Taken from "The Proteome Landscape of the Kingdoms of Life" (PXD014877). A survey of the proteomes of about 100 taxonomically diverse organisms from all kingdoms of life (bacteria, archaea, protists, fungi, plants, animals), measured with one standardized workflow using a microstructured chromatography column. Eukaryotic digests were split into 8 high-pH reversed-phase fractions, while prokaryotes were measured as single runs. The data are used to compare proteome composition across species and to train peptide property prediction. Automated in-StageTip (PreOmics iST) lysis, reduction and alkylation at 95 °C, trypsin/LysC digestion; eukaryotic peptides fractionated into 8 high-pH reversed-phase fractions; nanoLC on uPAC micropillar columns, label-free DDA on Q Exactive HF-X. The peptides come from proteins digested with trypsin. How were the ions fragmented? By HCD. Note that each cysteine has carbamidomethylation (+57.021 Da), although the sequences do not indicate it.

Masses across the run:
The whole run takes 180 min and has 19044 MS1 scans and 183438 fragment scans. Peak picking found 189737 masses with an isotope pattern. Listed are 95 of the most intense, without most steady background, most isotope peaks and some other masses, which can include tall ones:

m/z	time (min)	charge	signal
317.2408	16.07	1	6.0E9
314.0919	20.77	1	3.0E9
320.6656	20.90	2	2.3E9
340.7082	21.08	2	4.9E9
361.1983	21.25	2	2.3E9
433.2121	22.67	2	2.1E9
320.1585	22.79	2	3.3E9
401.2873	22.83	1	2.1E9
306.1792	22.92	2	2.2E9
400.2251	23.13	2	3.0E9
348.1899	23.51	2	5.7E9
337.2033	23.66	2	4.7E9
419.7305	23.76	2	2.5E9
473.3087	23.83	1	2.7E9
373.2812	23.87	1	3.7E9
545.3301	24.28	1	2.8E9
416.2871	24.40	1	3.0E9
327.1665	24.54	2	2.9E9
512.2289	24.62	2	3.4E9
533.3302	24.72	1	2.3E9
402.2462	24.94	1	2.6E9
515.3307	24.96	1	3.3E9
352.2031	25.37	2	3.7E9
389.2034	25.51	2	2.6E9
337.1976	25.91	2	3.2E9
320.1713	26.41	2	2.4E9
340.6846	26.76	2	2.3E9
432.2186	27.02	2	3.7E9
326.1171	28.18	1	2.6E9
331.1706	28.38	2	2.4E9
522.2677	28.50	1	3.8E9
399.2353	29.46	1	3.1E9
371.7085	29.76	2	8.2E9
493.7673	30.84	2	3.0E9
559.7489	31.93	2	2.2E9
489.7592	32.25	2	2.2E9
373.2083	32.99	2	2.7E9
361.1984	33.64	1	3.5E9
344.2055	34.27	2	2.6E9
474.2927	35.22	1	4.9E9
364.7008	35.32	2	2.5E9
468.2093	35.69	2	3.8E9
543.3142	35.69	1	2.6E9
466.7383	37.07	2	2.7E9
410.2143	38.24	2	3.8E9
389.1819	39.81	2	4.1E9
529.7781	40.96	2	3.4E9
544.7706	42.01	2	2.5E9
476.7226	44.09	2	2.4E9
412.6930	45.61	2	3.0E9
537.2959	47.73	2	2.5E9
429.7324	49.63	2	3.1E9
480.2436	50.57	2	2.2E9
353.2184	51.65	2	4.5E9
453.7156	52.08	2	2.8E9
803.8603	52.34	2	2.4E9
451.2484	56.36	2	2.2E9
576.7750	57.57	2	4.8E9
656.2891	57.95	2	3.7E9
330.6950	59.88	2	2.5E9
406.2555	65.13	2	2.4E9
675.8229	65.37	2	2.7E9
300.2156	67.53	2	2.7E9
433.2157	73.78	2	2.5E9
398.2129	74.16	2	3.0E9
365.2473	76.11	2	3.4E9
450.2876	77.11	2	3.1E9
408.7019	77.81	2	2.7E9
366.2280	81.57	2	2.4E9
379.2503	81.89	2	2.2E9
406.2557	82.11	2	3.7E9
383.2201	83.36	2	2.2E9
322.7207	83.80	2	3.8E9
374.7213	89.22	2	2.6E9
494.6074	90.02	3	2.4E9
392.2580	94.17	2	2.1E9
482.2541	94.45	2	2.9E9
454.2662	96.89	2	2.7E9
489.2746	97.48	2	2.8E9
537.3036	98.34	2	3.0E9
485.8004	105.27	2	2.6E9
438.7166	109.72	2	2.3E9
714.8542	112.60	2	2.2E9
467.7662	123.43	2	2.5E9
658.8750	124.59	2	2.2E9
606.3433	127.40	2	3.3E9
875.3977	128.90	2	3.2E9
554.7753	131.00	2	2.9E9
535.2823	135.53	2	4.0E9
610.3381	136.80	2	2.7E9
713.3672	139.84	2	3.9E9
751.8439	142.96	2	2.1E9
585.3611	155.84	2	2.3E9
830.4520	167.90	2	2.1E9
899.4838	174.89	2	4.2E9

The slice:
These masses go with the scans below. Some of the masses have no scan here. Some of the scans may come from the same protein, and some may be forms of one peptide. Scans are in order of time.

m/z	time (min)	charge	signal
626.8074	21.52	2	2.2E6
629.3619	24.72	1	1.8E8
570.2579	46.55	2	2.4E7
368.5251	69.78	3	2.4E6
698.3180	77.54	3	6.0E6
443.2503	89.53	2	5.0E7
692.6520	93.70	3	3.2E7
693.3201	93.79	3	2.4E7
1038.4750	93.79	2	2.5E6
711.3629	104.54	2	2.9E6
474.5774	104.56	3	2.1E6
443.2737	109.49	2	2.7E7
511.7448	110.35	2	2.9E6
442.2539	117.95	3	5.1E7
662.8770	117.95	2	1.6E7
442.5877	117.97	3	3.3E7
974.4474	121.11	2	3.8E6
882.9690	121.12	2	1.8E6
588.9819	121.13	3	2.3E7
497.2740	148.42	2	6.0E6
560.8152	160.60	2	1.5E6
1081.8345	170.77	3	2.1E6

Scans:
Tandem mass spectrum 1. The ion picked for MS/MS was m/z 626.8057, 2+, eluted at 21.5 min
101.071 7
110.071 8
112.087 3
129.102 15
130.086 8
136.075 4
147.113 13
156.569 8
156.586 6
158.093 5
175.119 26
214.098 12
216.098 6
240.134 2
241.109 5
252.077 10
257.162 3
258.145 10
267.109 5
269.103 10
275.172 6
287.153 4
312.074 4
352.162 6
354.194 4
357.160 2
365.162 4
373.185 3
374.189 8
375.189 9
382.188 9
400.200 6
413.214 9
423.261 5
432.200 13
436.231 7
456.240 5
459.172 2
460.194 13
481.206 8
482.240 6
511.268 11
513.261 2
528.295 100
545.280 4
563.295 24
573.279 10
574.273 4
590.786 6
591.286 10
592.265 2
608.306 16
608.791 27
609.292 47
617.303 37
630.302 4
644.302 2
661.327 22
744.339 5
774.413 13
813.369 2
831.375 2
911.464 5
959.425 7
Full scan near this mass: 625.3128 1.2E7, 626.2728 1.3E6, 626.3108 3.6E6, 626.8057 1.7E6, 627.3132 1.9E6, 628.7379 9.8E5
Putative IDs:
* EPNHLGNSQQK selected as M+1 [90%]
From: DNA primase large subunit (PRIM2, A0A8V0X537)
Peak labels:
101.071 7 Imm-Q
110.071 8 Imm-H
112.087 3 unknown
129.102 15 y1-H2O
130.086 8 y1-NH3
136.075 4 unknown
147.113 13 y1
156.569 8 unknown
156.586 6 unknown
158.093 5 unknown
175.119 26 unknown
214.098 12 unknown
216.098 6 unknown
240.134 2 unknown
241.109 5 unknown
252.077 10 unknown
257.162 3 y2-H2O
258.145 10 y2-NH3
267.109 5 unknown
269.103 10 unknown
275.172 6 y2
287.153 4 unknown
312.074 4 unknown
352.162 6 unknown
354.194 4 unknown
357.160 2 unknown
365.162 4 unknown
373.185 3 unknown
374.189 8 unknown
375.189 9 unknown
382.188 9 unknown
400.200 6 unknown
413.214 9 unknown
423.261 5 unknown
432.200 13 unknown
436.231 7 unknown
456.240 5 y8^2
459.172 2 unknown
460.194 13 b4-H2O
481.206 8 unknown
482.240 6 unknown
511.268 11 unknown
513.261 2 y9^2
528.295 100 unknown
545.280 4 unknown
563.295 24 a5
573.279 10 b5-H2O
574.273 4 unknown
590.786 6 unknown
591.286 10 b5
592.265 2 unknown
608.306 16 unknown
608.791 27 unknown
609.292 47 unknown
617.303 37 parent-H2O^2
630.302 4 b6-H2O
644.302 2 y6-NH3
661.327 22 y6
744.339 5 b7-H2O
774.413 13 y7
813.369 2 unknown
831.375 2 b8-H2O
911.464 5 y8
959.425 7 b9-H2O

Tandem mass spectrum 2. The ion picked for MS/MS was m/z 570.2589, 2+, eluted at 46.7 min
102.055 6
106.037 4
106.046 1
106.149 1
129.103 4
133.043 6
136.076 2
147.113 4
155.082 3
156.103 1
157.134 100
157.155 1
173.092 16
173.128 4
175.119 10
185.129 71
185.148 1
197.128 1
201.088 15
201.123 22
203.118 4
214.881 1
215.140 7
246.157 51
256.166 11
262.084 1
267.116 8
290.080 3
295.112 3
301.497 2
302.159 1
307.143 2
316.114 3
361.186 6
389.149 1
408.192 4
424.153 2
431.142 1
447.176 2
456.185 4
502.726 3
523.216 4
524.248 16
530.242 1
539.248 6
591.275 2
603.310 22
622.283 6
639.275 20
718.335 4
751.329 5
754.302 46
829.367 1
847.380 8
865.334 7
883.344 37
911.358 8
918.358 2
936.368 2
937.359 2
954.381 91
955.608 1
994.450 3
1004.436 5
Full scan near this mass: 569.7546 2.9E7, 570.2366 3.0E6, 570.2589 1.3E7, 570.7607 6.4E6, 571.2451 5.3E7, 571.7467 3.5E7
Putative IDs:
* ALAEDDYDAR selected as M+1 [90%]
From: DNA primase large subunit (PRIM2, A0A8V0X537)
Peak labels:
102.055 6 Imm-E
106.037 4 unknown
106.046 1 unknown
106.149 1 unknown
129.103 4 unknown
133.043 6 unknown
136.076 2 Imm-Y
147.113 4 unknown
155.082 3 unknown
156.103 1 unknown
157.134 100 a2
157.155 1 unknown
173.092 16 internal AE-CO
173.128 4 unknown
175.119 10 y1
185.129 71 b2
185.148 1 unknown
197.128 1 unknown
201.088 15 internal AE
201.123 22 unknown
203.118 4 unknown
214.881 1 unknown
215.140 7 unknown
246.157 51 y2
256.166 11 b3
262.084 1 unknown
267.116 8 unknown
290.080 3 unknown
295.112 3 unknown
301.497 2 unknown
302.159 1 unknown
307.143 2 unknown
316.114 3 internal AED
361.186 6 y3
389.149 1 unknown
408.192 4 unknown
424.153 2 unknown
431.142 1 internal AEDD
447.176 2 unknown
456.185 4 unknown
502.726 3 unknown
523.216 4 unknown
524.248 16 y4
530.242 1 unknown
539.248 6 unknown
591.275 2 unknown
603.310 22 unknown
622.283 6 unknown
639.275 20 y5
718.335 4 unknown
751.329 5 unknown
754.302 46 y6
829.367 1 unknown
847.380 8 unknown
865.334 7 y7-H2O
883.344 37 y7
911.358 8 unknown
918.358 2 unknown
936.368 2 y8-H2O
937.359 2 y8-NH3
954.381 91 y8
955.608 1 unknown
994.450 3 unknown
1004.436 5 unknown

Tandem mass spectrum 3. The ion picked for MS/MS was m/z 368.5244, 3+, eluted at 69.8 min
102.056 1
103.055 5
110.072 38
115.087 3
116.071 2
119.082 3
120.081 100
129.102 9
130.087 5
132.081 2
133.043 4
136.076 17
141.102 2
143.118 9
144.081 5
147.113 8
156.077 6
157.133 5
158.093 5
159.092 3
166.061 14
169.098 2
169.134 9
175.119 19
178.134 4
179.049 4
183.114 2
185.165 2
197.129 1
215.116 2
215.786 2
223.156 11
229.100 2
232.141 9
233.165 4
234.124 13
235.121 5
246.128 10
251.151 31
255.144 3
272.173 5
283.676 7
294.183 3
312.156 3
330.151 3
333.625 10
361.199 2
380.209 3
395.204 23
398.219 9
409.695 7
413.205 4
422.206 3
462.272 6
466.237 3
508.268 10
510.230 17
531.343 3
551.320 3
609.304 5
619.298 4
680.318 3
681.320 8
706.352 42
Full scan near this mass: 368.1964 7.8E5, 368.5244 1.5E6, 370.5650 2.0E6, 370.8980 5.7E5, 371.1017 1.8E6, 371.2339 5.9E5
Putative IDs:
* FLHPVDYGR [99%]
From: Nonsense-mediated mRNA decay factor (SMG5, A0A8V1AHX0)
Peak labels:
102.056 1 unknown
103.055 5 unknown
110.072 38 Imm-H
115.087 3 unknown
116.071 2 unknown
119.082 3 unknown
120.081 100 Imm-F
129.102 9 unknown
130.087 5 unknown
132.081 2 unknown
133.043 4 unknown
136.076 17 Imm-Y
141.102 2 unknown
143.118 9 unknown
144.081 5 unknown
147.113 8 unknown
156.077 6 unknown
157.133 5 unknown
158.093 5 y1-NH3
159.092 3 unknown
166.061 14 unknown
169.098 2 unknown
169.134 9 internal PV-CO
175.119 19 y1
178.134 4 unknown
179.049 4 unknown
183.114 2 unknown
185.165 2 unknown
197.129 1 internal PV
215.116 2 y2-NH3
215.786 2 unknown
223.156 11 internal LH-CO
229.100 2 unknown
232.141 9 y2
233.165 4 a2
234.124 13 unknown
235.121 5 internal HP
246.128 10 unknown
251.151 31 internal LH
255.144 3 unknown
272.173 5 unknown
283.676 7 unknown
294.183 3 unknown
312.156 3 internal PVD
330.151 3 unknown
333.625 10 unknown
361.199 2 unknown
380.209 3 b3-H2O
395.204 23 y3
398.219 9 b3
409.695 7 unknown
413.205 4 y7-H2O^2
422.206 3 y7^2
462.272 6 unknown
466.237 3 unknown
508.268 10 unknown
510.230 17 y4
531.343 3 unknown
551.320 3 unknown
609.304 5 y5
619.298 4 unknown
680.318 3 unknown
681.320 8 unknown
706.352 42 y6

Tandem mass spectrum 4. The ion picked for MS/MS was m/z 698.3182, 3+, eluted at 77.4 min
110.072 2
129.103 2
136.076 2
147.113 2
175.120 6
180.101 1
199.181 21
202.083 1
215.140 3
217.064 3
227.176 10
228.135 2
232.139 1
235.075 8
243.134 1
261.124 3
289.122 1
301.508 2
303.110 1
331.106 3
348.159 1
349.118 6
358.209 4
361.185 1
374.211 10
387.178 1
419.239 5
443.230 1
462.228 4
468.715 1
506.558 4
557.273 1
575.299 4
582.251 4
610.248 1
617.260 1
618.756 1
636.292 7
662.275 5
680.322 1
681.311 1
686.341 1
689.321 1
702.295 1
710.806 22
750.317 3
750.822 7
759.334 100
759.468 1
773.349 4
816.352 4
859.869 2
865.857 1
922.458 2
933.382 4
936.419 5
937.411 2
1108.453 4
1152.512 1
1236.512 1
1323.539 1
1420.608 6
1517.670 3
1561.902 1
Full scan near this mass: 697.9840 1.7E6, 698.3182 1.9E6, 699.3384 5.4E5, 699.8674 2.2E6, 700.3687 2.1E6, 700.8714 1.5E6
Putative IDs:
* IIM(ox)SNPPSQGDYHGCPFR selected as M+1 [99%]
From: DNA primase large subunit (PRIM2, A0A8V0X537)
Peak labels:
110.072 2 Imm-H
129.103 2 unknown
136.076 2 Imm-Y
147.113 2 unknown
175.120 6 y1
180.101 1 unknown
199.181 21 a2
202.083 1 internal SN
215.140 3 unknown
217.064 3 internal M(ox)S-H2O
227.176 10 b2
228.135 2 unknown
232.139 1 unknown
235.075 8 internal M(ox)S
243.134 1 unknown
261.124 3 internal IM(ox)
289.122 1 unknown
301.508 2 unknown
303.110 1 unknown
331.106 3 internal M(ox)SN-H2O
348.159 1 internal IM(ox)S
349.118 6 internal M(ox)SN
358.209 4 unknown
361.185 1 unknown
374.211 10 b3
387.178 1 y6^2
419.239 5 y3
443.230 1 b4-H2O
462.228 4 unknown
468.715 1 y7^2
506.558 4 unknown
557.273 1 b5-H2O
575.299 4 unknown
582.251 4 internal PPSQGD
610.248 1 y10-NH3^2
617.260 1 unknown
618.756 1 y10^2
636.292 7 y5
662.275 5 y11^2
680.322 1 unknown
681.311 1 unknown
686.341 1 unknown
689.321 1 unknown
702.295 1 y12-NH3^2
710.806 22 y12^2
750.317 3 y13-H2O^2
750.822 7 y13-NH3^2
759.334 100 y13^2
759.468 1 unknown
773.349 4 y6
816.352 4 y14^2
859.869 2 y15^2
865.857 1 unknown
922.458 2 unknown
933.382 4 y16^2
936.419 5 y7
937.411 2 unknown
1108.453 4 y9
1152.512 1 unknown
1236.512 1 y10
1323.539 1 y11
1420.608 6 y12
1517.670 3 y13
1561.902 1 unknown

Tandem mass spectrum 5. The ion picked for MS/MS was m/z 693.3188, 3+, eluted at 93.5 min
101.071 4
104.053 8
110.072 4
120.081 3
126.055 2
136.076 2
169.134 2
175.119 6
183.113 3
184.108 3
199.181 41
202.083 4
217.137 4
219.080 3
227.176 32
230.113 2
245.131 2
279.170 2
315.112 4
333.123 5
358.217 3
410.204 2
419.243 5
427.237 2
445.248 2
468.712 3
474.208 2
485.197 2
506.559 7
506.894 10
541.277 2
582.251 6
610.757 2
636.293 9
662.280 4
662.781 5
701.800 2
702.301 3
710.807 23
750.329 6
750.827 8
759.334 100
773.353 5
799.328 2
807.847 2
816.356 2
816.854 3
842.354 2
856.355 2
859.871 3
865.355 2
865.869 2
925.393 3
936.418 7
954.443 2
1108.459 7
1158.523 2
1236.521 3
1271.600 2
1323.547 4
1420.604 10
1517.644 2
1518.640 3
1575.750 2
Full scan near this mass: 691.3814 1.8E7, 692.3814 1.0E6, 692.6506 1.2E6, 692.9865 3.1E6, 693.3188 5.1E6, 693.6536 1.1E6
Putative IDs:
* IIMSNPPSQGDYHGCPFR selected as M+2 [99%]
From: DNA primase large subunit (PRIM2, A0A8V0X537)
Peak labels:
101.071 4 Imm-Q
104.053 8 Imm-M
110.072 4 Imm-H
120.081 3 Imm-F
126.055 2 unknown
136.076 2 Imm-Y
169.134 2 unknown
175.119 6 y1
183.113 3 unknown
184.108 3 unknown
199.181 41 a2
202.083 4 internal SN
217.137 4 internal IM-CO
219.080 3 internal MS
227.176 32 b2
230.113 2 unknown
245.131 2 internal IM
279.170 2 unknown
315.112 4 internal GCP
333.123 5 internal MSN
358.217 3 b3
410.204 2 internal PPSQ
419.243 5 y3
427.237 2 b4-H2O
445.248 2 b4
468.712 3 y7^2
474.208 2 unknown
485.197 2 internal PSQGD
506.559 7 unknown
506.894 10 unknown
541.277 2 b5-H2O
582.251 6 internal PPSQGD
610.757 2 unknown
636.293 9 y5
662.280 4 y11^2
662.781 5 y11^2 isotope
701.800 2 y12-H2O^2
702.301 3 y12-NH3^2
710.807 23 y12^2
750.329 6 y13-H2O^2
750.827 8 y13-NH3^2
759.334 100 y13^2
773.353 5 y6
799.328 2 unknown
807.847 2 y14-NH3^2
816.356 2 y14^2
816.854 3 y14^2 isotope
842.354 2 unknown
856.355 2 unknown
859.871 3 y15^2
865.355 2 unknown
865.869 2 unknown
925.393 3 y16^2
936.418 7 y7
954.443 2 unknown
1108.459 7 y9
1158.523 2 unknown
1236.521 3 y10
1271.600 2 unknown
1323.547 4 y11
1420.604 10 y12
1517.644 2 y13
1518.640 3 y13 isotope
1575.750 2 unknown

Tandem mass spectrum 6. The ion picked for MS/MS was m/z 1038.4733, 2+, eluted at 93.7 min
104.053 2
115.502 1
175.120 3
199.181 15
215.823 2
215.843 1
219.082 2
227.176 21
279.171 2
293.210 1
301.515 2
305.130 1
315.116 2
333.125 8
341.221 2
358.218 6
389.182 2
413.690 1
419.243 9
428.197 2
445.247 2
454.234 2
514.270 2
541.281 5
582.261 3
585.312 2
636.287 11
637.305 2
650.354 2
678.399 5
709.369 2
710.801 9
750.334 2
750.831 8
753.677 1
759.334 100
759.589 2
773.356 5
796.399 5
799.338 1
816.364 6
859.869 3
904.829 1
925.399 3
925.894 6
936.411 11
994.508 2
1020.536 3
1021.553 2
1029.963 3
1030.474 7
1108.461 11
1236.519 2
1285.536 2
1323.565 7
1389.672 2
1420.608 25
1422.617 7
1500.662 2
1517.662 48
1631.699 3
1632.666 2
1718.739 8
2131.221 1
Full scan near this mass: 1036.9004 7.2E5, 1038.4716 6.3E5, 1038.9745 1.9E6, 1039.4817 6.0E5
Putative IDs:
* IIMSNPPSQGDYHGCPFR [99%]
From: DNA primase large subunit (PRIM2, A0A8V0X537)
Peak labels:
104.053 2 Imm-M
115.502 1 unknown
175.120 3 y1
199.181 15 a2
215.823 2 unknown
215.843 1 unknown
219.082 2 internal MS
227.176 21 b2
279.171 2 unknown
293.210 1 unknown
301.515 2 unknown
305.130 1 unknown
315.116 2 unknown
333.125 8 internal MSN
341.221 2 unknown
358.218 6 b3
389.182 2 unknown
413.690 1 unknown
419.243 9 y3
428.197 2 unknown
445.247 2 b4
454.234 2 unknown
514.270 2 unknown
541.281 5 b5-H2O
582.261 3 unknown
585.312 2 unknown
636.287 11 y5
637.305 2 unknown
650.354 2 unknown
678.399 5 unknown
709.369 2 unknown
710.801 9 y12^2
750.334 2 y13-H2O^2
750.831 8 y13-NH3^2
753.677 1 unknown
759.334 100 y13^2
759.589 2 unknown
773.356 5 y6
796.399 5 unknown
799.338 1 unknown
816.364 6 y14^2
859.869 3 y15^2
904.829 1 unknown
925.399 3 y16^2
925.894 6 unknown
936.411 11 y7
994.508 2 unknown
1020.536 3 unknown
1021.553 2 unknown
1029.963 3 parent-NH3^2
1030.474 7 unknown
1108.461 11 y9
1236.519 2 y10
1285.536 2 unknown
1323.565 7 y11
1389.672 2 unknown
1420.608 25 y12
1422.617 7 unknown
1500.662 2 y13-NH3
1517.662 48 y13
1631.699 3 y14
1632.666 2 unknown
1718.739 8 y15
2131.221 1 unknown

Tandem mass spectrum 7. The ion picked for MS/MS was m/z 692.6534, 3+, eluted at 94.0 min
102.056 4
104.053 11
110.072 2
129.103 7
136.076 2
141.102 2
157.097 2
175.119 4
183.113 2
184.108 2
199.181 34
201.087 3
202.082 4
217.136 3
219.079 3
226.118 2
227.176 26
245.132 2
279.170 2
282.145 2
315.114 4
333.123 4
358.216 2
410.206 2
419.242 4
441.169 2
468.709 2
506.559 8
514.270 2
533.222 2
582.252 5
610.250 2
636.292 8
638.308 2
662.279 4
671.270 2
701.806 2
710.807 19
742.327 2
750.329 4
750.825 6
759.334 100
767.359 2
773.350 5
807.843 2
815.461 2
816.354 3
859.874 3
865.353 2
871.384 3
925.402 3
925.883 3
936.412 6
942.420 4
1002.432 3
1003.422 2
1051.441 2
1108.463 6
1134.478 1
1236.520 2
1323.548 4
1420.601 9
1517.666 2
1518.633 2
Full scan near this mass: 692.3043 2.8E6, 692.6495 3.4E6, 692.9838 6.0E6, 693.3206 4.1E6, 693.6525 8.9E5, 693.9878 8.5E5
The same neutral mass as scan 6, at another charge and at about the same time. Recurring here: scan 6's y10, y11, y12, y12^2, y13, y13^2, y14^2 and y15^2.
Putative IDs:
* IIMSNPPSQGDYHGCPFR [99%]
From: DNA primase large subunit (PRIM2, A0A8V0X537)
Peak labels:
102.056 4 unknown
104.053 11 Imm-M
110.072 2 Imm-H
129.103 7 unknown
136.076 2 Imm-Y
141.102 2 unknown
157.097 2 unknown
175.119 4 y1
183.113 2 unknown
184.108 2 unknown
199.181 34 a2
201.087 3 unknown
202.082 4 internal SN
217.136 3 internal IM-CO
219.079 3 internal MS
226.118 2 unknown
227.176 26 b2
245.132 2 internal IM
279.170 2 unknown
282.145 2 internal PPS
315.114 4 internal GCP
333.123 4 internal MSN
358.216 2 b3
410.206 2 internal PPSQ
419.242 4 y3
441.169 2 unknown
468.709 2 y7^2
506.559 8 unknown
514.270 2 unknown
533.222 2 unknown
582.252 5 internal PPSQGD
610.250 2 y10-NH3^2
636.292 8 y5
638.308 2 unknown
662.279 4 y11^2
671.270 2 unknown
701.806 2 y12-H2O^2
710.807 19 y12^2
742.327 2 unknown
750.329 4 y13-H2O^2
750.825 6 y13-NH3^2
759.334 100 y13^2
767.359 2 unknown
773.350 5 y6
807.843 2 y14-NH3^2
815.461 2 unknown
816.354 3 y14^2
859.874 3 y15^2
865.353 2 unknown
871.384 3 unknown
925.402 3 unknown
925.883 3 unknown
936.412 6 y7
942.420 4 b17-H2O^2
1002.432 3 unknown
1003.422 2 unknown
1051.441 2 y8
1108.463 6 y9
1134.478 1 unknown
1236.520 2 y10
1323.548 4 y11
1420.601 9 y12
1517.666 2 y13
1518.633 2 unknown

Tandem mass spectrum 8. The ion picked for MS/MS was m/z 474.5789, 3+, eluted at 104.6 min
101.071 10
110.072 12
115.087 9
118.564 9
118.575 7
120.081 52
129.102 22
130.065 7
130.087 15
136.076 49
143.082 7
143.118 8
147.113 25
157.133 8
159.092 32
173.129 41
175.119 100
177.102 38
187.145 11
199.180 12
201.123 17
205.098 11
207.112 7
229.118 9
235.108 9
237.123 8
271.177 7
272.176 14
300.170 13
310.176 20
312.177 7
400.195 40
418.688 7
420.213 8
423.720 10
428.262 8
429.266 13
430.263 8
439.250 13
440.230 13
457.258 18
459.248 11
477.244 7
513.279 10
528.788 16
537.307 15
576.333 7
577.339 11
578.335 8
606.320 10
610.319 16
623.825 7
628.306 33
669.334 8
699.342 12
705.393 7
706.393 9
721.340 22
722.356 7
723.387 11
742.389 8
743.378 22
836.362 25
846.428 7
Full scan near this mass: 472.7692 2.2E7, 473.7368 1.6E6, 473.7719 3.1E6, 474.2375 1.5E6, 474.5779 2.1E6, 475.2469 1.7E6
Putative IDs:
* RQDLDAWNLYK [99%]
From: Nonsense-mediated mRNA decay factor (SMG5, A0A8V1AHX0)
Peak labels:
101.071 10 Imm-Q
110.072 12 unknown
115.087 9 unknown
118.564 9 unknown
118.575 7 unknown
120.081 52 unknown
129.102 22 y1-H2O
130.065 7 unknown
130.087 15 y1-NH3
136.076 49 Imm-Y
143.082 7 unknown
143.118 8 unknown
147.113 25 y1
157.133 8 unknown
159.092 32 Imm-W
173.129 41 unknown
175.119 100 unknown
177.102 38 unknown
187.145 11 unknown
199.180 12 unknown
201.123 17 unknown
205.098 11 unknown
207.112 7 unknown
229.118 9 unknown
235.108 9 unknown
237.123 8 unknown
271.177 7 unknown
272.176 14 unknown
300.170 13 unknown
310.176 20 y2
312.177 7 unknown
400.195 40 b3
418.688 7 unknown
420.213 8 unknown
423.720 10 unknown
428.262 8 unknown
429.266 13 unknown
430.263 8 unknown
439.250 13 unknown
440.230 13 unknown
457.258 18 unknown
459.248 11 unknown
477.244 7 unknown
513.279 10 b4
528.788 16 unknown
537.307 15 y4
576.333 7 unknown
577.339 11 unknown
578.335 8 unknown
606.320 10 unknown
610.319 16 unknown
623.825 7 unknown
628.306 33 b5
669.334 8 unknown
699.342 12 b6
705.393 7 unknown
706.393 9 unknown
721.340 22 unknown
722.356 7 unknown
723.387 11 y5
742.389 8 unknown
743.378 22 unknown
836.362 25 unknown
846.428 7 unknown

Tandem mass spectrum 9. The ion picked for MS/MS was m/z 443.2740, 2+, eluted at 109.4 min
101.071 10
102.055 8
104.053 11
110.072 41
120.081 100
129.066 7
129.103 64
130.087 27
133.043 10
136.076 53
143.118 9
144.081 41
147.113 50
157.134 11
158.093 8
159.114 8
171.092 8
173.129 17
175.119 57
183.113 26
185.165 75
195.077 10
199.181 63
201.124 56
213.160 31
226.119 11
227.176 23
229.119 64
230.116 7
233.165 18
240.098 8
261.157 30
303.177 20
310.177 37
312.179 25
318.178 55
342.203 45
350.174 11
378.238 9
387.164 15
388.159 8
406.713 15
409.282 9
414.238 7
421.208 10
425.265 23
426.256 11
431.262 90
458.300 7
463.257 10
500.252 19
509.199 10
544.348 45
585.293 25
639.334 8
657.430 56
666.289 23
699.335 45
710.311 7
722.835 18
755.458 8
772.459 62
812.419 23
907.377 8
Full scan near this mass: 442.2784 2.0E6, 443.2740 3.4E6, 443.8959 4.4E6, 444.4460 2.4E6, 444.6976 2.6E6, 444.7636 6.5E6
Putative IDs:
* LDLILGNK [90%]
* IDLIGLNK [5%]
From: Nonsense-mediated mRNA decay factor (SMG5, A0A8V1AHX0)
Peak labels, assuming the first:
101.071 10 unknown
102.055 8 unknown
104.053 11 unknown
110.072 41 unknown
120.081 100 unknown
129.066 7 unknown
129.103 64 y1-H2O
130.087 27 y1-NH3
133.043 10 unknown
136.076 53 unknown
143.118 9 unknown
144.081 41 unknown
147.113 50 y1
157.134 11 unknown
158.093 8 unknown
159.114 8 unknown
171.092 8 unknown
173.129 17 unknown
175.119 57 unknown
183.113 26 unknown
185.165 75 unknown
195.077 10 unknown
199.181 63 unknown
201.124 56 a2
213.160 31 unknown
226.119 11 unknown
227.176 23 unknown
229.119 64 b2
230.116 7 unknown
233.165 18 unknown
240.098 8 unknown
261.157 30 y2
303.177 20 unknown
310.177 37 unknown
312.179 25 unknown
318.178 55 y3
342.203 45 b3
350.174 11 unknown
378.238 9 unknown
387.164 15 unknown
388.159 8 unknown
406.713 15 unknown
409.282 9 unknown
414.238 7 y4-NH3
421.208 10 unknown
425.265 23 unknown
426.256 11 unknown
431.262 90 y4
458.300 7 unknown
463.257 10 unknown
500.252 19 unknown
509.199 10 unknown
544.348 45 y5
585.293 25 unknown
639.334 8 unknown
657.430 56 y6
666.289 23 unknown
699.335 45 unknown
710.311 7 unknown
722.835 18 unknown
755.458 8 unknown
772.459 62 y7
812.419 23 unknown
907.377 8 unknown

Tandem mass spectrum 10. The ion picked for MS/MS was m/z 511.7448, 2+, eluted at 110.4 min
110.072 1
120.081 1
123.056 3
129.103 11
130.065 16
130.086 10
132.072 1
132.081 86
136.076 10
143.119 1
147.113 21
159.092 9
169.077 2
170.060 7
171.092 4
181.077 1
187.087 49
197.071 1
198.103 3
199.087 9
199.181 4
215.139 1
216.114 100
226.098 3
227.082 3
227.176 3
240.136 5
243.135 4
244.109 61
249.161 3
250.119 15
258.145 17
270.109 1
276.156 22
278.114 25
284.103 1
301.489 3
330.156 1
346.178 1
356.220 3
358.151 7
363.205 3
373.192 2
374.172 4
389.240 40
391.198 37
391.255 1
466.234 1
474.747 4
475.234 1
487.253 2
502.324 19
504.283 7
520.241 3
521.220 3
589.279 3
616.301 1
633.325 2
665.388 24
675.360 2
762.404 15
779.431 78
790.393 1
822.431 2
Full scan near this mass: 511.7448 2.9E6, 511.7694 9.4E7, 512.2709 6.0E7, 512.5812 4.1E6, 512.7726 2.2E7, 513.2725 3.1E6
Putative IDs: unassigned

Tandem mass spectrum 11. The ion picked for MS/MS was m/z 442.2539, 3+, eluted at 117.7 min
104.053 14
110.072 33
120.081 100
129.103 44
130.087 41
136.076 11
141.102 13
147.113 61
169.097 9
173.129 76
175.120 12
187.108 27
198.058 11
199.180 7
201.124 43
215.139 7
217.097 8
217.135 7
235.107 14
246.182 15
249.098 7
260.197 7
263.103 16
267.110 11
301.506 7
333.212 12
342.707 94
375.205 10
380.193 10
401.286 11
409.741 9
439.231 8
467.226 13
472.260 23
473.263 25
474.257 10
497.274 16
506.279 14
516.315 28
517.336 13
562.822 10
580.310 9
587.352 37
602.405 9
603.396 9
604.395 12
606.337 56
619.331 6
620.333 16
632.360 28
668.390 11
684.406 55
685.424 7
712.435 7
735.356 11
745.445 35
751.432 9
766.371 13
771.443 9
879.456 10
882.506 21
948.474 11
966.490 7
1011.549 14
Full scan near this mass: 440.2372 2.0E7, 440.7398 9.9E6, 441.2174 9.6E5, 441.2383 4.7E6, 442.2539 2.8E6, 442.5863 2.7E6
Putative IDs:
* ISLEHIDALSVK [99%]
From: DNA primase large subunit (PRIM2, A0A8V0X537)
Peak labels:
104.053 14 unknown
110.072 33 Imm-H
120.081 100 unknown
129.103 44 y1-H2O
130.087 41 y1-NH3
136.076 11 unknown
141.102 13 unknown
147.113 61 y1
169.097 9 unknown
173.129 76 a2
175.120 12 unknown
187.108 27 unknown
198.058 11 unknown
199.180 7 unknown
201.124 43 b2
215.139 7 y4-NH3^2
217.097 8 unknown
217.135 7 unknown
235.107 14 unknown
246.182 15 y2
249.098 7 unknown
260.197 7 unknown
263.103 16 unknown
267.110 11 unknown
301.506 7 unknown
333.212 12 y3
342.707 94 unknown
375.205 10 unknown
380.193 10 internal LEH
401.286 11 unknown
409.741 9 unknown
439.231 8 unknown
467.226 13 internal SLEH
472.260 23 unknown
473.263 25 unknown
474.257 10 unknown
497.274 16 y9-H2O^2
506.279 14 y9^2
516.315 28 unknown
517.336 13 y5
562.822 10 y10^2
580.310 9 b5
587.352 37 unknown
602.405 9 unknown
603.396 9 unknown
604.395 12 unknown
606.337 56 y11^2
619.331 6 unknown
620.333 16 unknown
632.360 28 y6
668.390 11 unknown
684.406 55 unknown
685.424 7 unknown
712.435 7 unknown
735.356 11 unknown
745.445 35 y7
751.432 9 unknown
766.371 13 unknown
771.443 9 unknown
879.456 10 b8
882.506 21 y8
948.474 11 unknown
966.490 7 unknown
1011.549 14 y9

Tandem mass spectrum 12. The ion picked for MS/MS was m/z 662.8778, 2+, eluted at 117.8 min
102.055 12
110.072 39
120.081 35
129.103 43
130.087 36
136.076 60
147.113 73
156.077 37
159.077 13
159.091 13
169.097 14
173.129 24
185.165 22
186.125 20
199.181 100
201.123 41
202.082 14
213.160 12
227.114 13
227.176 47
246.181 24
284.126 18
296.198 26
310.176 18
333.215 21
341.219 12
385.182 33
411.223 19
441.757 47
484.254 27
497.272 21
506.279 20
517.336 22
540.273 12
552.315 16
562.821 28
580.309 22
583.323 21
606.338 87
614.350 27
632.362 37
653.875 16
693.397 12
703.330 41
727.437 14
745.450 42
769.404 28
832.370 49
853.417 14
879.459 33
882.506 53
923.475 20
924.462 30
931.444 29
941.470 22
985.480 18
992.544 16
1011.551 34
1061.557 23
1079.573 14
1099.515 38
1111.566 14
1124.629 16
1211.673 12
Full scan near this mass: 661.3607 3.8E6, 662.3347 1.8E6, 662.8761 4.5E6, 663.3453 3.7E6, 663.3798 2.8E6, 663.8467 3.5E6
Same neutral mass as scan 11, at another charge and at about the same time. Recurring here: that scan's y5, y6, y7, y8, y9, y9^2, y10^2 and y11^2.
Putative IDs:
* ISLEHIDALSVK [99%]
From: DNA primase large subunit (PRIM2, A0A8V0X537)
Peak labels:
102.055 12 Imm-E
110.072 39 Imm-H
120.081 35 unknown
129.103 43 y1-H2O
130.087 36 y1-NH3
136.076 60 unknown
147.113 73 y1
156.077 37 unknown
159.077 13 unknown
159.091 13 unknown
169.097 14 unknown
173.129 24 a2
185.165 22 unknown
186.125 20 unknown
199.181 100 unknown
201.123 41 b2
202.082 14 unknown
213.160 12 unknown
227.114 13 unknown
227.176 47 unknown
246.181 24 y2
284.126 18 unknown
296.198 26 b3-H2O
310.176 18 unknown
333.215 21 y3
341.219 12 unknown
385.182 33 unknown
411.223 19 unknown
441.757 47 y8^2
484.254 27 unknown
497.272 21 y9-H2O^2
506.279 20 y9^2
517.336 22 y5
540.273 12 unknown
552.315 16 a5
562.821 28 y10^2
580.309 22 b5
583.323 21 unknown
606.338 87 y11^2
614.350 27 y6-H2O
632.362 37 y6
653.875 16 parent-H2O^2
693.397 12 b6
703.330 41 unknown
727.437 14 y7-H2O
745.450 42 y7
769.404 28 unknown
832.370 49 unknown
853.417 14 unknown
879.459 33 b8
882.506 53 y8
923.475 20 unknown
924.462 30 unknown
931.444 29 unknown
941.470 22 unknown
985.480 18 unknown
992.544 16 b9
1011.551 34 y9
1061.557 23 b10-H2O
1079.573 14 b10
1099.515 38 unknown
1111.566 14 unknown
1124.629 16 y10
1211.673 12 y11

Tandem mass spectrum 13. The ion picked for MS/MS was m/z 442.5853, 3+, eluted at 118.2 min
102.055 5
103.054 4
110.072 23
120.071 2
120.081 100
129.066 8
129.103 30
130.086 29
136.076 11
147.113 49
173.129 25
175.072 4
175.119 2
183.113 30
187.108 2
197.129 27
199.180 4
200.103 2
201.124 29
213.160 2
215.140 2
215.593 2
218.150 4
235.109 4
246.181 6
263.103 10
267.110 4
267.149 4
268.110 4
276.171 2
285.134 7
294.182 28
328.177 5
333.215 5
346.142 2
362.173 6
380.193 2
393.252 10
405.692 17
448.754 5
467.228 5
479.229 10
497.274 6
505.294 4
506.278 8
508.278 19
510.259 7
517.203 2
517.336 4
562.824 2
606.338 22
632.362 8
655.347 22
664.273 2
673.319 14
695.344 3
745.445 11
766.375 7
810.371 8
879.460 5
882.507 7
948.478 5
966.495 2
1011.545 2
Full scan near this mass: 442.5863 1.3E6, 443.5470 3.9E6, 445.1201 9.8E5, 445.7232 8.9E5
Putative IDs:
* ISLEHIDALSVK selected as M+1 [90%]
From: DNA primase large subunit (PRIM2, A0A8V0X537)
Peak labels:
102.055 5 Imm-E
103.054 4 unknown
110.072 23 Imm-H
120.071 2 unknown
120.081 100 unknown
129.066 8 unknown
129.103 30 y1-H2O
130.086 29 y1-NH3
136.076 11 unknown
147.113 49 y1
173.129 25 a2
175.072 4 unknown
175.119 2 unknown
183.113 30 b2-H2O
187.108 2 unknown
197.129 27 unknown
199.180 4 unknown
200.103 2 unknown
201.124 29 b2
213.160 2 unknown
215.140 2 y4-NH3^2
215.593 2 unknown
218.150 4 unknown
235.109 4 unknown
246.181 6 y2
263.103 10 unknown
267.110 4 unknown
267.149 4 unknown
268.110 4 unknown
276.171 2 unknown
285.134 7 unknown
294.182 28 unknown
328.177 5 unknown
333.215 5 y3
346.142 2 unknown
362.173 6 unknown
380.193 2 internal LEH
393.252 10 unknown
405.692 17 unknown
448.754 5 unknown
467.228 5 internal SLEH
479.229 10 unknown
497.274 6 y9-H2O^2
505.294 4 unknown
506.278 8 y9^2
508.278 19 unknown
510.259 7 unknown
517.203 2 unknown
517.336 4 y5
562.824 2 y10^2
606.338 22 y11^2
632.362 8 y6
655.347 22 unknown
664.273 2 unknown
673.319 14 unknown
695.344 3 unknown
745.445 11 y7
766.375 7 unknown
810.371 8 unknown
879.460 5 b8
882.507 7 y8
948.478 5 unknown
966.495 2 unknown
1011.545 2 y9

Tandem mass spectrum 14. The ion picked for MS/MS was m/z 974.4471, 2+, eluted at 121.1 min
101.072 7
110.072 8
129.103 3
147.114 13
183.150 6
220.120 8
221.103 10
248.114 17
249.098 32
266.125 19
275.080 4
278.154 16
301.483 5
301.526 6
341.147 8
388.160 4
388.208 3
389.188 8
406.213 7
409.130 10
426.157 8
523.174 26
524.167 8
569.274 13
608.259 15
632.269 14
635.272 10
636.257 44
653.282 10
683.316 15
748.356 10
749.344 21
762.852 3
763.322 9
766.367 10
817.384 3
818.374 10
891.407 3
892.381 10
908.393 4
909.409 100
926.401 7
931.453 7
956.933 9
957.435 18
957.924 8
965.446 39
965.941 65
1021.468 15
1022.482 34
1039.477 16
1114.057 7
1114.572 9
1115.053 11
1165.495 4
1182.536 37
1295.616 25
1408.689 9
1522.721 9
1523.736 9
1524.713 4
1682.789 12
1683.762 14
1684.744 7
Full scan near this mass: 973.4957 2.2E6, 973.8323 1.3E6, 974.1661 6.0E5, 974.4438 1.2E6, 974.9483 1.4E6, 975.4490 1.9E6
Putative IDs: unknown

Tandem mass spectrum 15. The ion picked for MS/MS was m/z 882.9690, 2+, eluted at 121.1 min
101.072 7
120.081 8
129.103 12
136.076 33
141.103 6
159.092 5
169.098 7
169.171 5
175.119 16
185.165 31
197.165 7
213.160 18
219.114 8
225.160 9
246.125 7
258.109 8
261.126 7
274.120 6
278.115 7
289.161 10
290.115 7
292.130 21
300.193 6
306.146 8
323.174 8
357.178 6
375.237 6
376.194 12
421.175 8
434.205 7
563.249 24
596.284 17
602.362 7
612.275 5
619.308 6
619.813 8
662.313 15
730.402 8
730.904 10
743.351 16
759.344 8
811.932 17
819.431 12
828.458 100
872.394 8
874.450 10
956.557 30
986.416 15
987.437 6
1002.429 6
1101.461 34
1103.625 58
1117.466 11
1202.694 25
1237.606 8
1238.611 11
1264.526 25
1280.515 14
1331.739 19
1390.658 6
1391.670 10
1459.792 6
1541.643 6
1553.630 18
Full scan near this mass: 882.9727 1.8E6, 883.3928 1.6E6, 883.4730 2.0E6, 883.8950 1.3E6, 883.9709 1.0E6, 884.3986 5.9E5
Putative IDs:
* AAYQEVFKPENISLR [99%]
From: Nonsense-mediated mRNA decay factor (SMG5, A0A8V1AHX0)
Peak labels:
101.072 7 Imm-Q
120.081 8 Imm-F
129.103 12 unknown
136.076 33 Imm-Y
141.103 6 unknown
159.092 5 unknown
169.098 7 unknown
169.171 5 unknown
175.119 16 y1
185.165 31 unknown
197.165 7 unknown
213.160 18 unknown
219.114 8 unknown
225.160 9 unknown
246.125 7 unknown
258.109 8 internal QE
261.126 7 unknown
274.120 6 unknown
278.115 7 unknown
289.161 10 unknown
290.115 7 unknown
292.130 21 internal YQ
300.193 6 unknown
306.146 8 b3
323.174 8 unknown
357.178 6 internal QEV
375.237 6 y3
376.194 12 unknown
421.175 8 internal YQE
434.205 7 b4
563.249 24 b5
596.284 17 unknown
602.362 7 y5
612.275 5 unknown
619.308 6 unknown
619.813 8 unknown
662.313 15 b6
730.402 8 y12^2
730.904 10 y12^2 isotope
743.351 16 unknown
759.344 8 unknown
811.932 17 y13^2
819.431 12 unknown
828.458 100 y7
872.394 8 unknown
874.450 10 parent-NH3^2
956.557 30 y8
986.416 15 unknown
987.437 6 unknown
1002.429 6 unknown
1101.461 34 unknown
1103.625 58 y9
1117.466 11 unknown
1202.694 25 y10
1237.606 8 unknown
1238.611 11 unknown
1264.526 25 unknown
1280.515 14 unknown
1331.739 19 y11
1390.658 6 unknown
1391.670 10 unknown
1459.792 6 y12
1541.643 6 unknown
1553.630 18 unknown
Likely co-fragmented peptide: LVSWYDNEYGYSNR, 2+, precursor 883.40. Ions: b2 213.160, y2 289.161, b3 300.193, y3 376.194, y5 596.284, y6 759.344, y8 1002.429, y9 1117.466, y10 1280.515, y12 1553.630

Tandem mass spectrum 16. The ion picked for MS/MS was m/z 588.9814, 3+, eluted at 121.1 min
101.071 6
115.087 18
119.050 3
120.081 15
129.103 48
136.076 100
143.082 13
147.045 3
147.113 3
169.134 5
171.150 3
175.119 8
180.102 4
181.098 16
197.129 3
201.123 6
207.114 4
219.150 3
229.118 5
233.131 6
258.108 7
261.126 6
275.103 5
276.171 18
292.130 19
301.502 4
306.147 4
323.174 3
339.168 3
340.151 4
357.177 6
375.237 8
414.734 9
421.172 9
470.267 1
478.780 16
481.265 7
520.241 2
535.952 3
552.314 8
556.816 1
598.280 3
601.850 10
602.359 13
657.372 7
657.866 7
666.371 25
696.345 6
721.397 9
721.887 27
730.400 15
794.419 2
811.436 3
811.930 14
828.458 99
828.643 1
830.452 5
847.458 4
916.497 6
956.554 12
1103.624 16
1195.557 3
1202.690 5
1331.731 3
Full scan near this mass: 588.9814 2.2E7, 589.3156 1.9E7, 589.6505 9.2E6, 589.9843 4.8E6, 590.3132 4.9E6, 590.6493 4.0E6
Same neutral mass as scan 15, in a different charge state and at about the same time. Recurring here: that scan's y5, y7, y8, y9, y10, y11, y12^2 and y13^2.
Putative IDs:
* AAYQEVFKPENISLR [99%]
From: Nonsense-mediated mRNA decay factor (SMG5, A0A8V1AHX0)
Peak labels:
101.071 6 Imm-Q
115.087 18 a2
119.050 3 unknown
120.081 15 Imm-F
129.103 48 unknown
136.076 100 Imm-Y
143.082 13 b2
147.045 3 unknown
147.113 3 unknown
169.134 5 unknown
171.150 3 unknown
175.119 8 y1
180.102 4 unknown
181.098 16 unknown
197.129 3 unknown
201.123 6 internal IS
207.114 4 unknown
219.150 3 unknown
229.118 5 internal EV
233.131 6 unknown
258.108 7 internal QE
261.126 6 unknown
275.103 5 unknown
276.171 18 internal FK
292.130 19 internal YQ
301.502 4 unknown
306.147 4 b3
323.174 3 unknown
339.168 3 internal QEV-H2O
340.151 4 unknown
357.177 6 internal QEV
375.237 8 y3
414.734 9 y7^2
421.172 9 internal YQE
470.267 1 y8-NH3^2
478.780 16 y8^2
481.265 7 unknown
520.241 2 internal YQEV
535.952 3 unknown
552.314 8 y9^2
556.816 1 unknown
598.280 3 unknown
601.850 10 y10^2
602.359 13 y5
657.372 7 y11-H2O^2
657.866 7 unknown
666.371 25 y11^2
696.345 6 unknown
721.397 9 y12-H2O^2
721.887 27 y12-NH3^2
730.400 15 y12^2
794.419 2 unknown
811.436 3 y7-NH3
811.930 14 y13^2
828.458 99 y7
828.643 1 unknown
830.452 5 unknown
847.458 4 y14^2
916.497 6 unknown
956.554 12 y8
1103.624 16 y9
1195.557 3 unknown
1202.690 5 y10
1331.731 3 y11

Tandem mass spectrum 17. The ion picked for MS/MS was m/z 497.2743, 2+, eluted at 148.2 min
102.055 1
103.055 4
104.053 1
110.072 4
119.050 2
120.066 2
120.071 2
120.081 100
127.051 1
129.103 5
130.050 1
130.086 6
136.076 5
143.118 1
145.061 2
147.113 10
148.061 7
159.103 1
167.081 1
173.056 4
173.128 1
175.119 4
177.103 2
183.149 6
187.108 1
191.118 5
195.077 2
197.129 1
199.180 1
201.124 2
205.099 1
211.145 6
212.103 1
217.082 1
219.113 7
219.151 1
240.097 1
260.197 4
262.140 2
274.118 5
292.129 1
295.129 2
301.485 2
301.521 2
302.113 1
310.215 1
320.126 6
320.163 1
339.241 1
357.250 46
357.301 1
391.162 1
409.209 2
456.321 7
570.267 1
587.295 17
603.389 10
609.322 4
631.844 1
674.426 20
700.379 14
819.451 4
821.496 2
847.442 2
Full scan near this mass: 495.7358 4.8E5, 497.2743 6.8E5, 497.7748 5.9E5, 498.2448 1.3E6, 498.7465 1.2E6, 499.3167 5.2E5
Putative IDs:
* DGFAFVPLK [99%]
From: DNA primase large subunit (PRIM2, A0A8V0X537)
Peak labels:
102.055 1 unknown
103.055 4 unknown
104.053 1 unknown
110.072 4 unknown
119.050 2 unknown
120.066 2 unknown
120.071 2 unknown
120.081 100 Imm-F
127.051 1 unknown
129.103 5 y1-H2O
130.050 1 unknown
130.086 6 y1-NH3
136.076 5 unknown
143.118 1 unknown
145.061 2 a2
147.113 10 y1
148.061 7 unknown
159.103 1 unknown
167.081 1 unknown
173.056 4 b2
173.128 1 unknown
175.119 4 unknown
177.103 2 internal GF-CO
183.149 6 internal PL-CO
187.108 1 unknown
191.118 5 internal FA-CO
195.077 2 unknown
197.129 1 internal VP
199.180 1 unknown
201.124 2 unknown
205.099 1 internal GF
211.145 6 internal PL
212.103 1 unknown
217.082 1 unknown
219.113 7 internal FA
219.151 1 unknown
240.097 1 unknown
260.197 4 y2
262.140 2 unknown
274.118 5 unknown
292.129 1 a3
295.129 2 unknown
301.485 2 unknown
301.521 2 unknown
302.113 1 b3-H2O
310.215 1 internal VPL
320.126 6 b3
320.163 1 unknown
339.241 1 y3-H2O
357.250 46 y3
357.301 1 unknown
391.162 1 b4
409.209 2 unknown
456.321 7 y4
570.267 1 unknown
587.295 17 unknown
603.389 10 y5
609.322 4 unknown
631.844 1 unknown
674.426 20 y6
700.379 14 unknown
819.451 4 unknown
821.496 2 y7
847.442 2 b8

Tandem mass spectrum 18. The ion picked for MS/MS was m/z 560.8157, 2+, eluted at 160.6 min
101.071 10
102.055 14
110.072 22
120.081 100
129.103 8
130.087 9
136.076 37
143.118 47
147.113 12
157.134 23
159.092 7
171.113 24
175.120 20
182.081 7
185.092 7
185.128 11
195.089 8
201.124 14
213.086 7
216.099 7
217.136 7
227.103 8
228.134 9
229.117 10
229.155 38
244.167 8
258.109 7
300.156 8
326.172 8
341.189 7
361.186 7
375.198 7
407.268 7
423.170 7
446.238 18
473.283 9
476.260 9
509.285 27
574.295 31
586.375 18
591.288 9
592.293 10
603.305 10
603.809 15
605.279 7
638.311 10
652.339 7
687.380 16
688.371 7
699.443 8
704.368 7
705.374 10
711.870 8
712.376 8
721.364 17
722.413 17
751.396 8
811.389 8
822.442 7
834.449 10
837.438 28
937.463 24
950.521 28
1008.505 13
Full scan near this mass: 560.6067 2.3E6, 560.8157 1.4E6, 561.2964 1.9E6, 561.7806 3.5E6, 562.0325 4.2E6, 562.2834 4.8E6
Putative IDs:
* AVIDSLDFLK [80%]
* none of these [20%]
From: Nonsense-mediated mRNA decay factor (SMG5, A0A8V1AHX0), if the peptide is right
Peak labels:
101.071 10 unknown
102.055 14 unknown
110.072 22 unknown
120.081 100 Imm-F
129.103 8 y1-H2O
130.087 9 y1-NH3
136.076 37 unknown
143.118 47 a2
147.113 12 y1
157.134 23 unknown
159.092 7 unknown
171.113 24 b2
175.120 20 unknown
182.081 7 unknown
185.092 7 unknown
185.128 11 unknown
195.089 8 unknown
201.124 14 unknown
213.086 7 unknown
216.099 7 unknown
217.136 7 unknown
227.103 8 unknown
228.134 9 unknown
229.117 10 unknown
229.155 38 unknown
244.167 8 unknown
258.109 7 unknown
300.156 8 unknown
326.172 8 unknown
341.189 7 unknown
361.186 7 unknown
375.198 7 unknown
407.268 7 y3
423.170 7 unknown
446.238 18 unknown
473.283 9 unknown
476.260 9 unknown
509.285 27 unknown
574.295 31 unknown
586.375 18 unknown
591.288 9 unknown
592.293 10 unknown
603.305 10 unknown
603.809 15 unknown
605.279 7 unknown
638.311 10 unknown
652.339 7 unknown
687.380 16 unknown
688.371 7 unknown
699.443 8 unknown
704.368 7 unknown
705.374 10 unknown
711.870 8 unknown
712.376 8 unknown
721.364 17 unknown
722.413 17 y6
751.396 8 unknown
811.389 8 unknown
822.442 7 unknown
834.449 10 unknown
837.438 28 y7
937.463 24 unknown
950.521 28 y8
1008.505 13 unknown

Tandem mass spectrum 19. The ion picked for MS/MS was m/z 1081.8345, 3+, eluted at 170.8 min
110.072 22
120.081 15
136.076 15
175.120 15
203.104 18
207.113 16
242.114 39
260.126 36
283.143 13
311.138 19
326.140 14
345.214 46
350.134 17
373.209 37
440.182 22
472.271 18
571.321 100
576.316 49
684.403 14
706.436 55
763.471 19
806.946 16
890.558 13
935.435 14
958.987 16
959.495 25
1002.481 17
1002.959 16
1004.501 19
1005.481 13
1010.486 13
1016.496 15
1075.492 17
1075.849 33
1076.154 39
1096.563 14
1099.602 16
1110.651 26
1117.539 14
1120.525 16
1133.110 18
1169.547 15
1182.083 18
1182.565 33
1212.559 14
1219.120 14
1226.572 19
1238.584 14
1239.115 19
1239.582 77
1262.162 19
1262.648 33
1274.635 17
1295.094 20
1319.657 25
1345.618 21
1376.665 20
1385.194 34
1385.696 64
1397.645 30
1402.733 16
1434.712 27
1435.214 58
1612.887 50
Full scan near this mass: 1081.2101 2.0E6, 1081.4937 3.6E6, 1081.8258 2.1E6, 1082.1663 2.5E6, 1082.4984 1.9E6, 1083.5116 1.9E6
Putative IDs:
* YFELTHDVDDIGFSLNHPNQYFAESQR selected as M+1 [90%]
From: DNA primase large subunit (PRIM2, A0A8V0X537)
Peak labels:
110.072 22 Imm-H
120.081 15 Imm-F
136.076 15 Imm-Y
175.120 15 y1
203.104 18 unknown
207.113 16 unknown
242.114 39 unknown
260.126 36 y4^2
283.143 13 a2
311.138 19 b2
326.140 14 unknown
345.214 46 unknown
350.134 17 unknown
373.209 37 unknown
440.182 22 b3
472.271 18 unknown
571.321 100 unknown
576.316 49 unknown
684.403 14 unknown
706.436 55 unknown
763.471 19 unknown
806.946 16 unknown
890.558 13 unknown
935.435 14 unknown
958.987 16 unknown
959.495 25 unknown
1002.481 17 unknown
1002.959 16 unknown
1004.501 19 y17^2
1005.481 13 b8
1010.486 13 y8-H2O
1016.496 15 unknown
1075.492 17 parent-H2O^3
1075.849 33 unknown
1076.154 39 unknown
1096.563 14 unknown
1099.602 16 unknown
1110.651 26 unknown
1117.539 14 unknown
1120.525 16 unknown
1133.110 18 unknown
1169.547 15 unknown
1182.083 18 unknown
1182.565 33 unknown
1212.559 14 unknown
1219.120 14 unknown
1226.572 19 y21^2
1238.584 14 unknown
1239.115 19 unknown
1239.582 77 y10
1262.162 19 unknown
1262.648 33 unknown
1274.635 17 unknown
1295.094 20 y22^2
1319.657 25 unknown
1345.618 21 y23^2
1376.665 20 unknown
1385.194 34 unknown
1385.696 64 unknown
1397.645 30 unknown
1402.733 16 unknown
1434.712 27 unknown
1435.214 58 unknown
1612.887 50 unknown

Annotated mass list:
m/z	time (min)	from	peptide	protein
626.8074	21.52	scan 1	EPNHLGNSQQK selected as M+1	PRIM2
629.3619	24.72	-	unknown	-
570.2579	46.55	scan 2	ALAEDDYDAR selected as M+1	PRIM2
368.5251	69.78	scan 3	FLHPVDYGR	SMG5
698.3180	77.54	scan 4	IIM(ox)SNPPSQGDYHGCPFR selected as M+1	PRIM2
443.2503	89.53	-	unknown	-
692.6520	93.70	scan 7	IIMSNPPSQGDYHGCPFR	PRIM2
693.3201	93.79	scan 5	IIMSNPPSQGDYHGCPFR selected as M+2	PRIM2
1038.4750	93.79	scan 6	IIMSNPPSQGDYHGCPFR	PRIM2
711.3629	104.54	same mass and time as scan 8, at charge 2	RQDLDAWNLYK	SMG5
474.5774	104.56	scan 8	RQDLDAWNLYK	SMG5
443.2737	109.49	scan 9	LDLILGNK	SMG5
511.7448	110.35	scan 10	unknown	-
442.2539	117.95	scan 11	ISLEHIDALSVK	PRIM2
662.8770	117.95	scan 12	ISLEHIDALSVK	PRIM2
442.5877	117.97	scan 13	ISLEHIDALSVK selected as M+1	PRIM2
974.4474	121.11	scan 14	unknown	-
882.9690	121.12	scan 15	AAYQEVFKPENISLR	SMG5
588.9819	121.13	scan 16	AAYQEVFKPENISLR	SMG5
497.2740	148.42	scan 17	DGFAFVPLK	PRIM2
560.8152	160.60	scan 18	AVIDSLDFLK (uncertain)	SMG5, if the peptide is right
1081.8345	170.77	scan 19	YFELTHDVDDIGFSLNHPNQYFAESQR selected as M+1	PRIM2

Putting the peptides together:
- Scans 1, 2, 4, 5, 6, 7, 11, 12, 13, 17 and 19: 6 peptides of DNA primase large subunit (PRIM2, A0A8V0X537). These scans cover residues 105-114, 222-230, 289-300, 388-405, 445-471 and 482-492 of its 526 residues.
- Scans 3, 8, 9, 15 and 16: 4 peptides of Nonsense-mediated mRNA decay factor (SMG5, A0A8V1AHX0). These scans cover residues 35-57, 69-77 and 971-981 of its 1126 residues. Scan 18 may belong here too.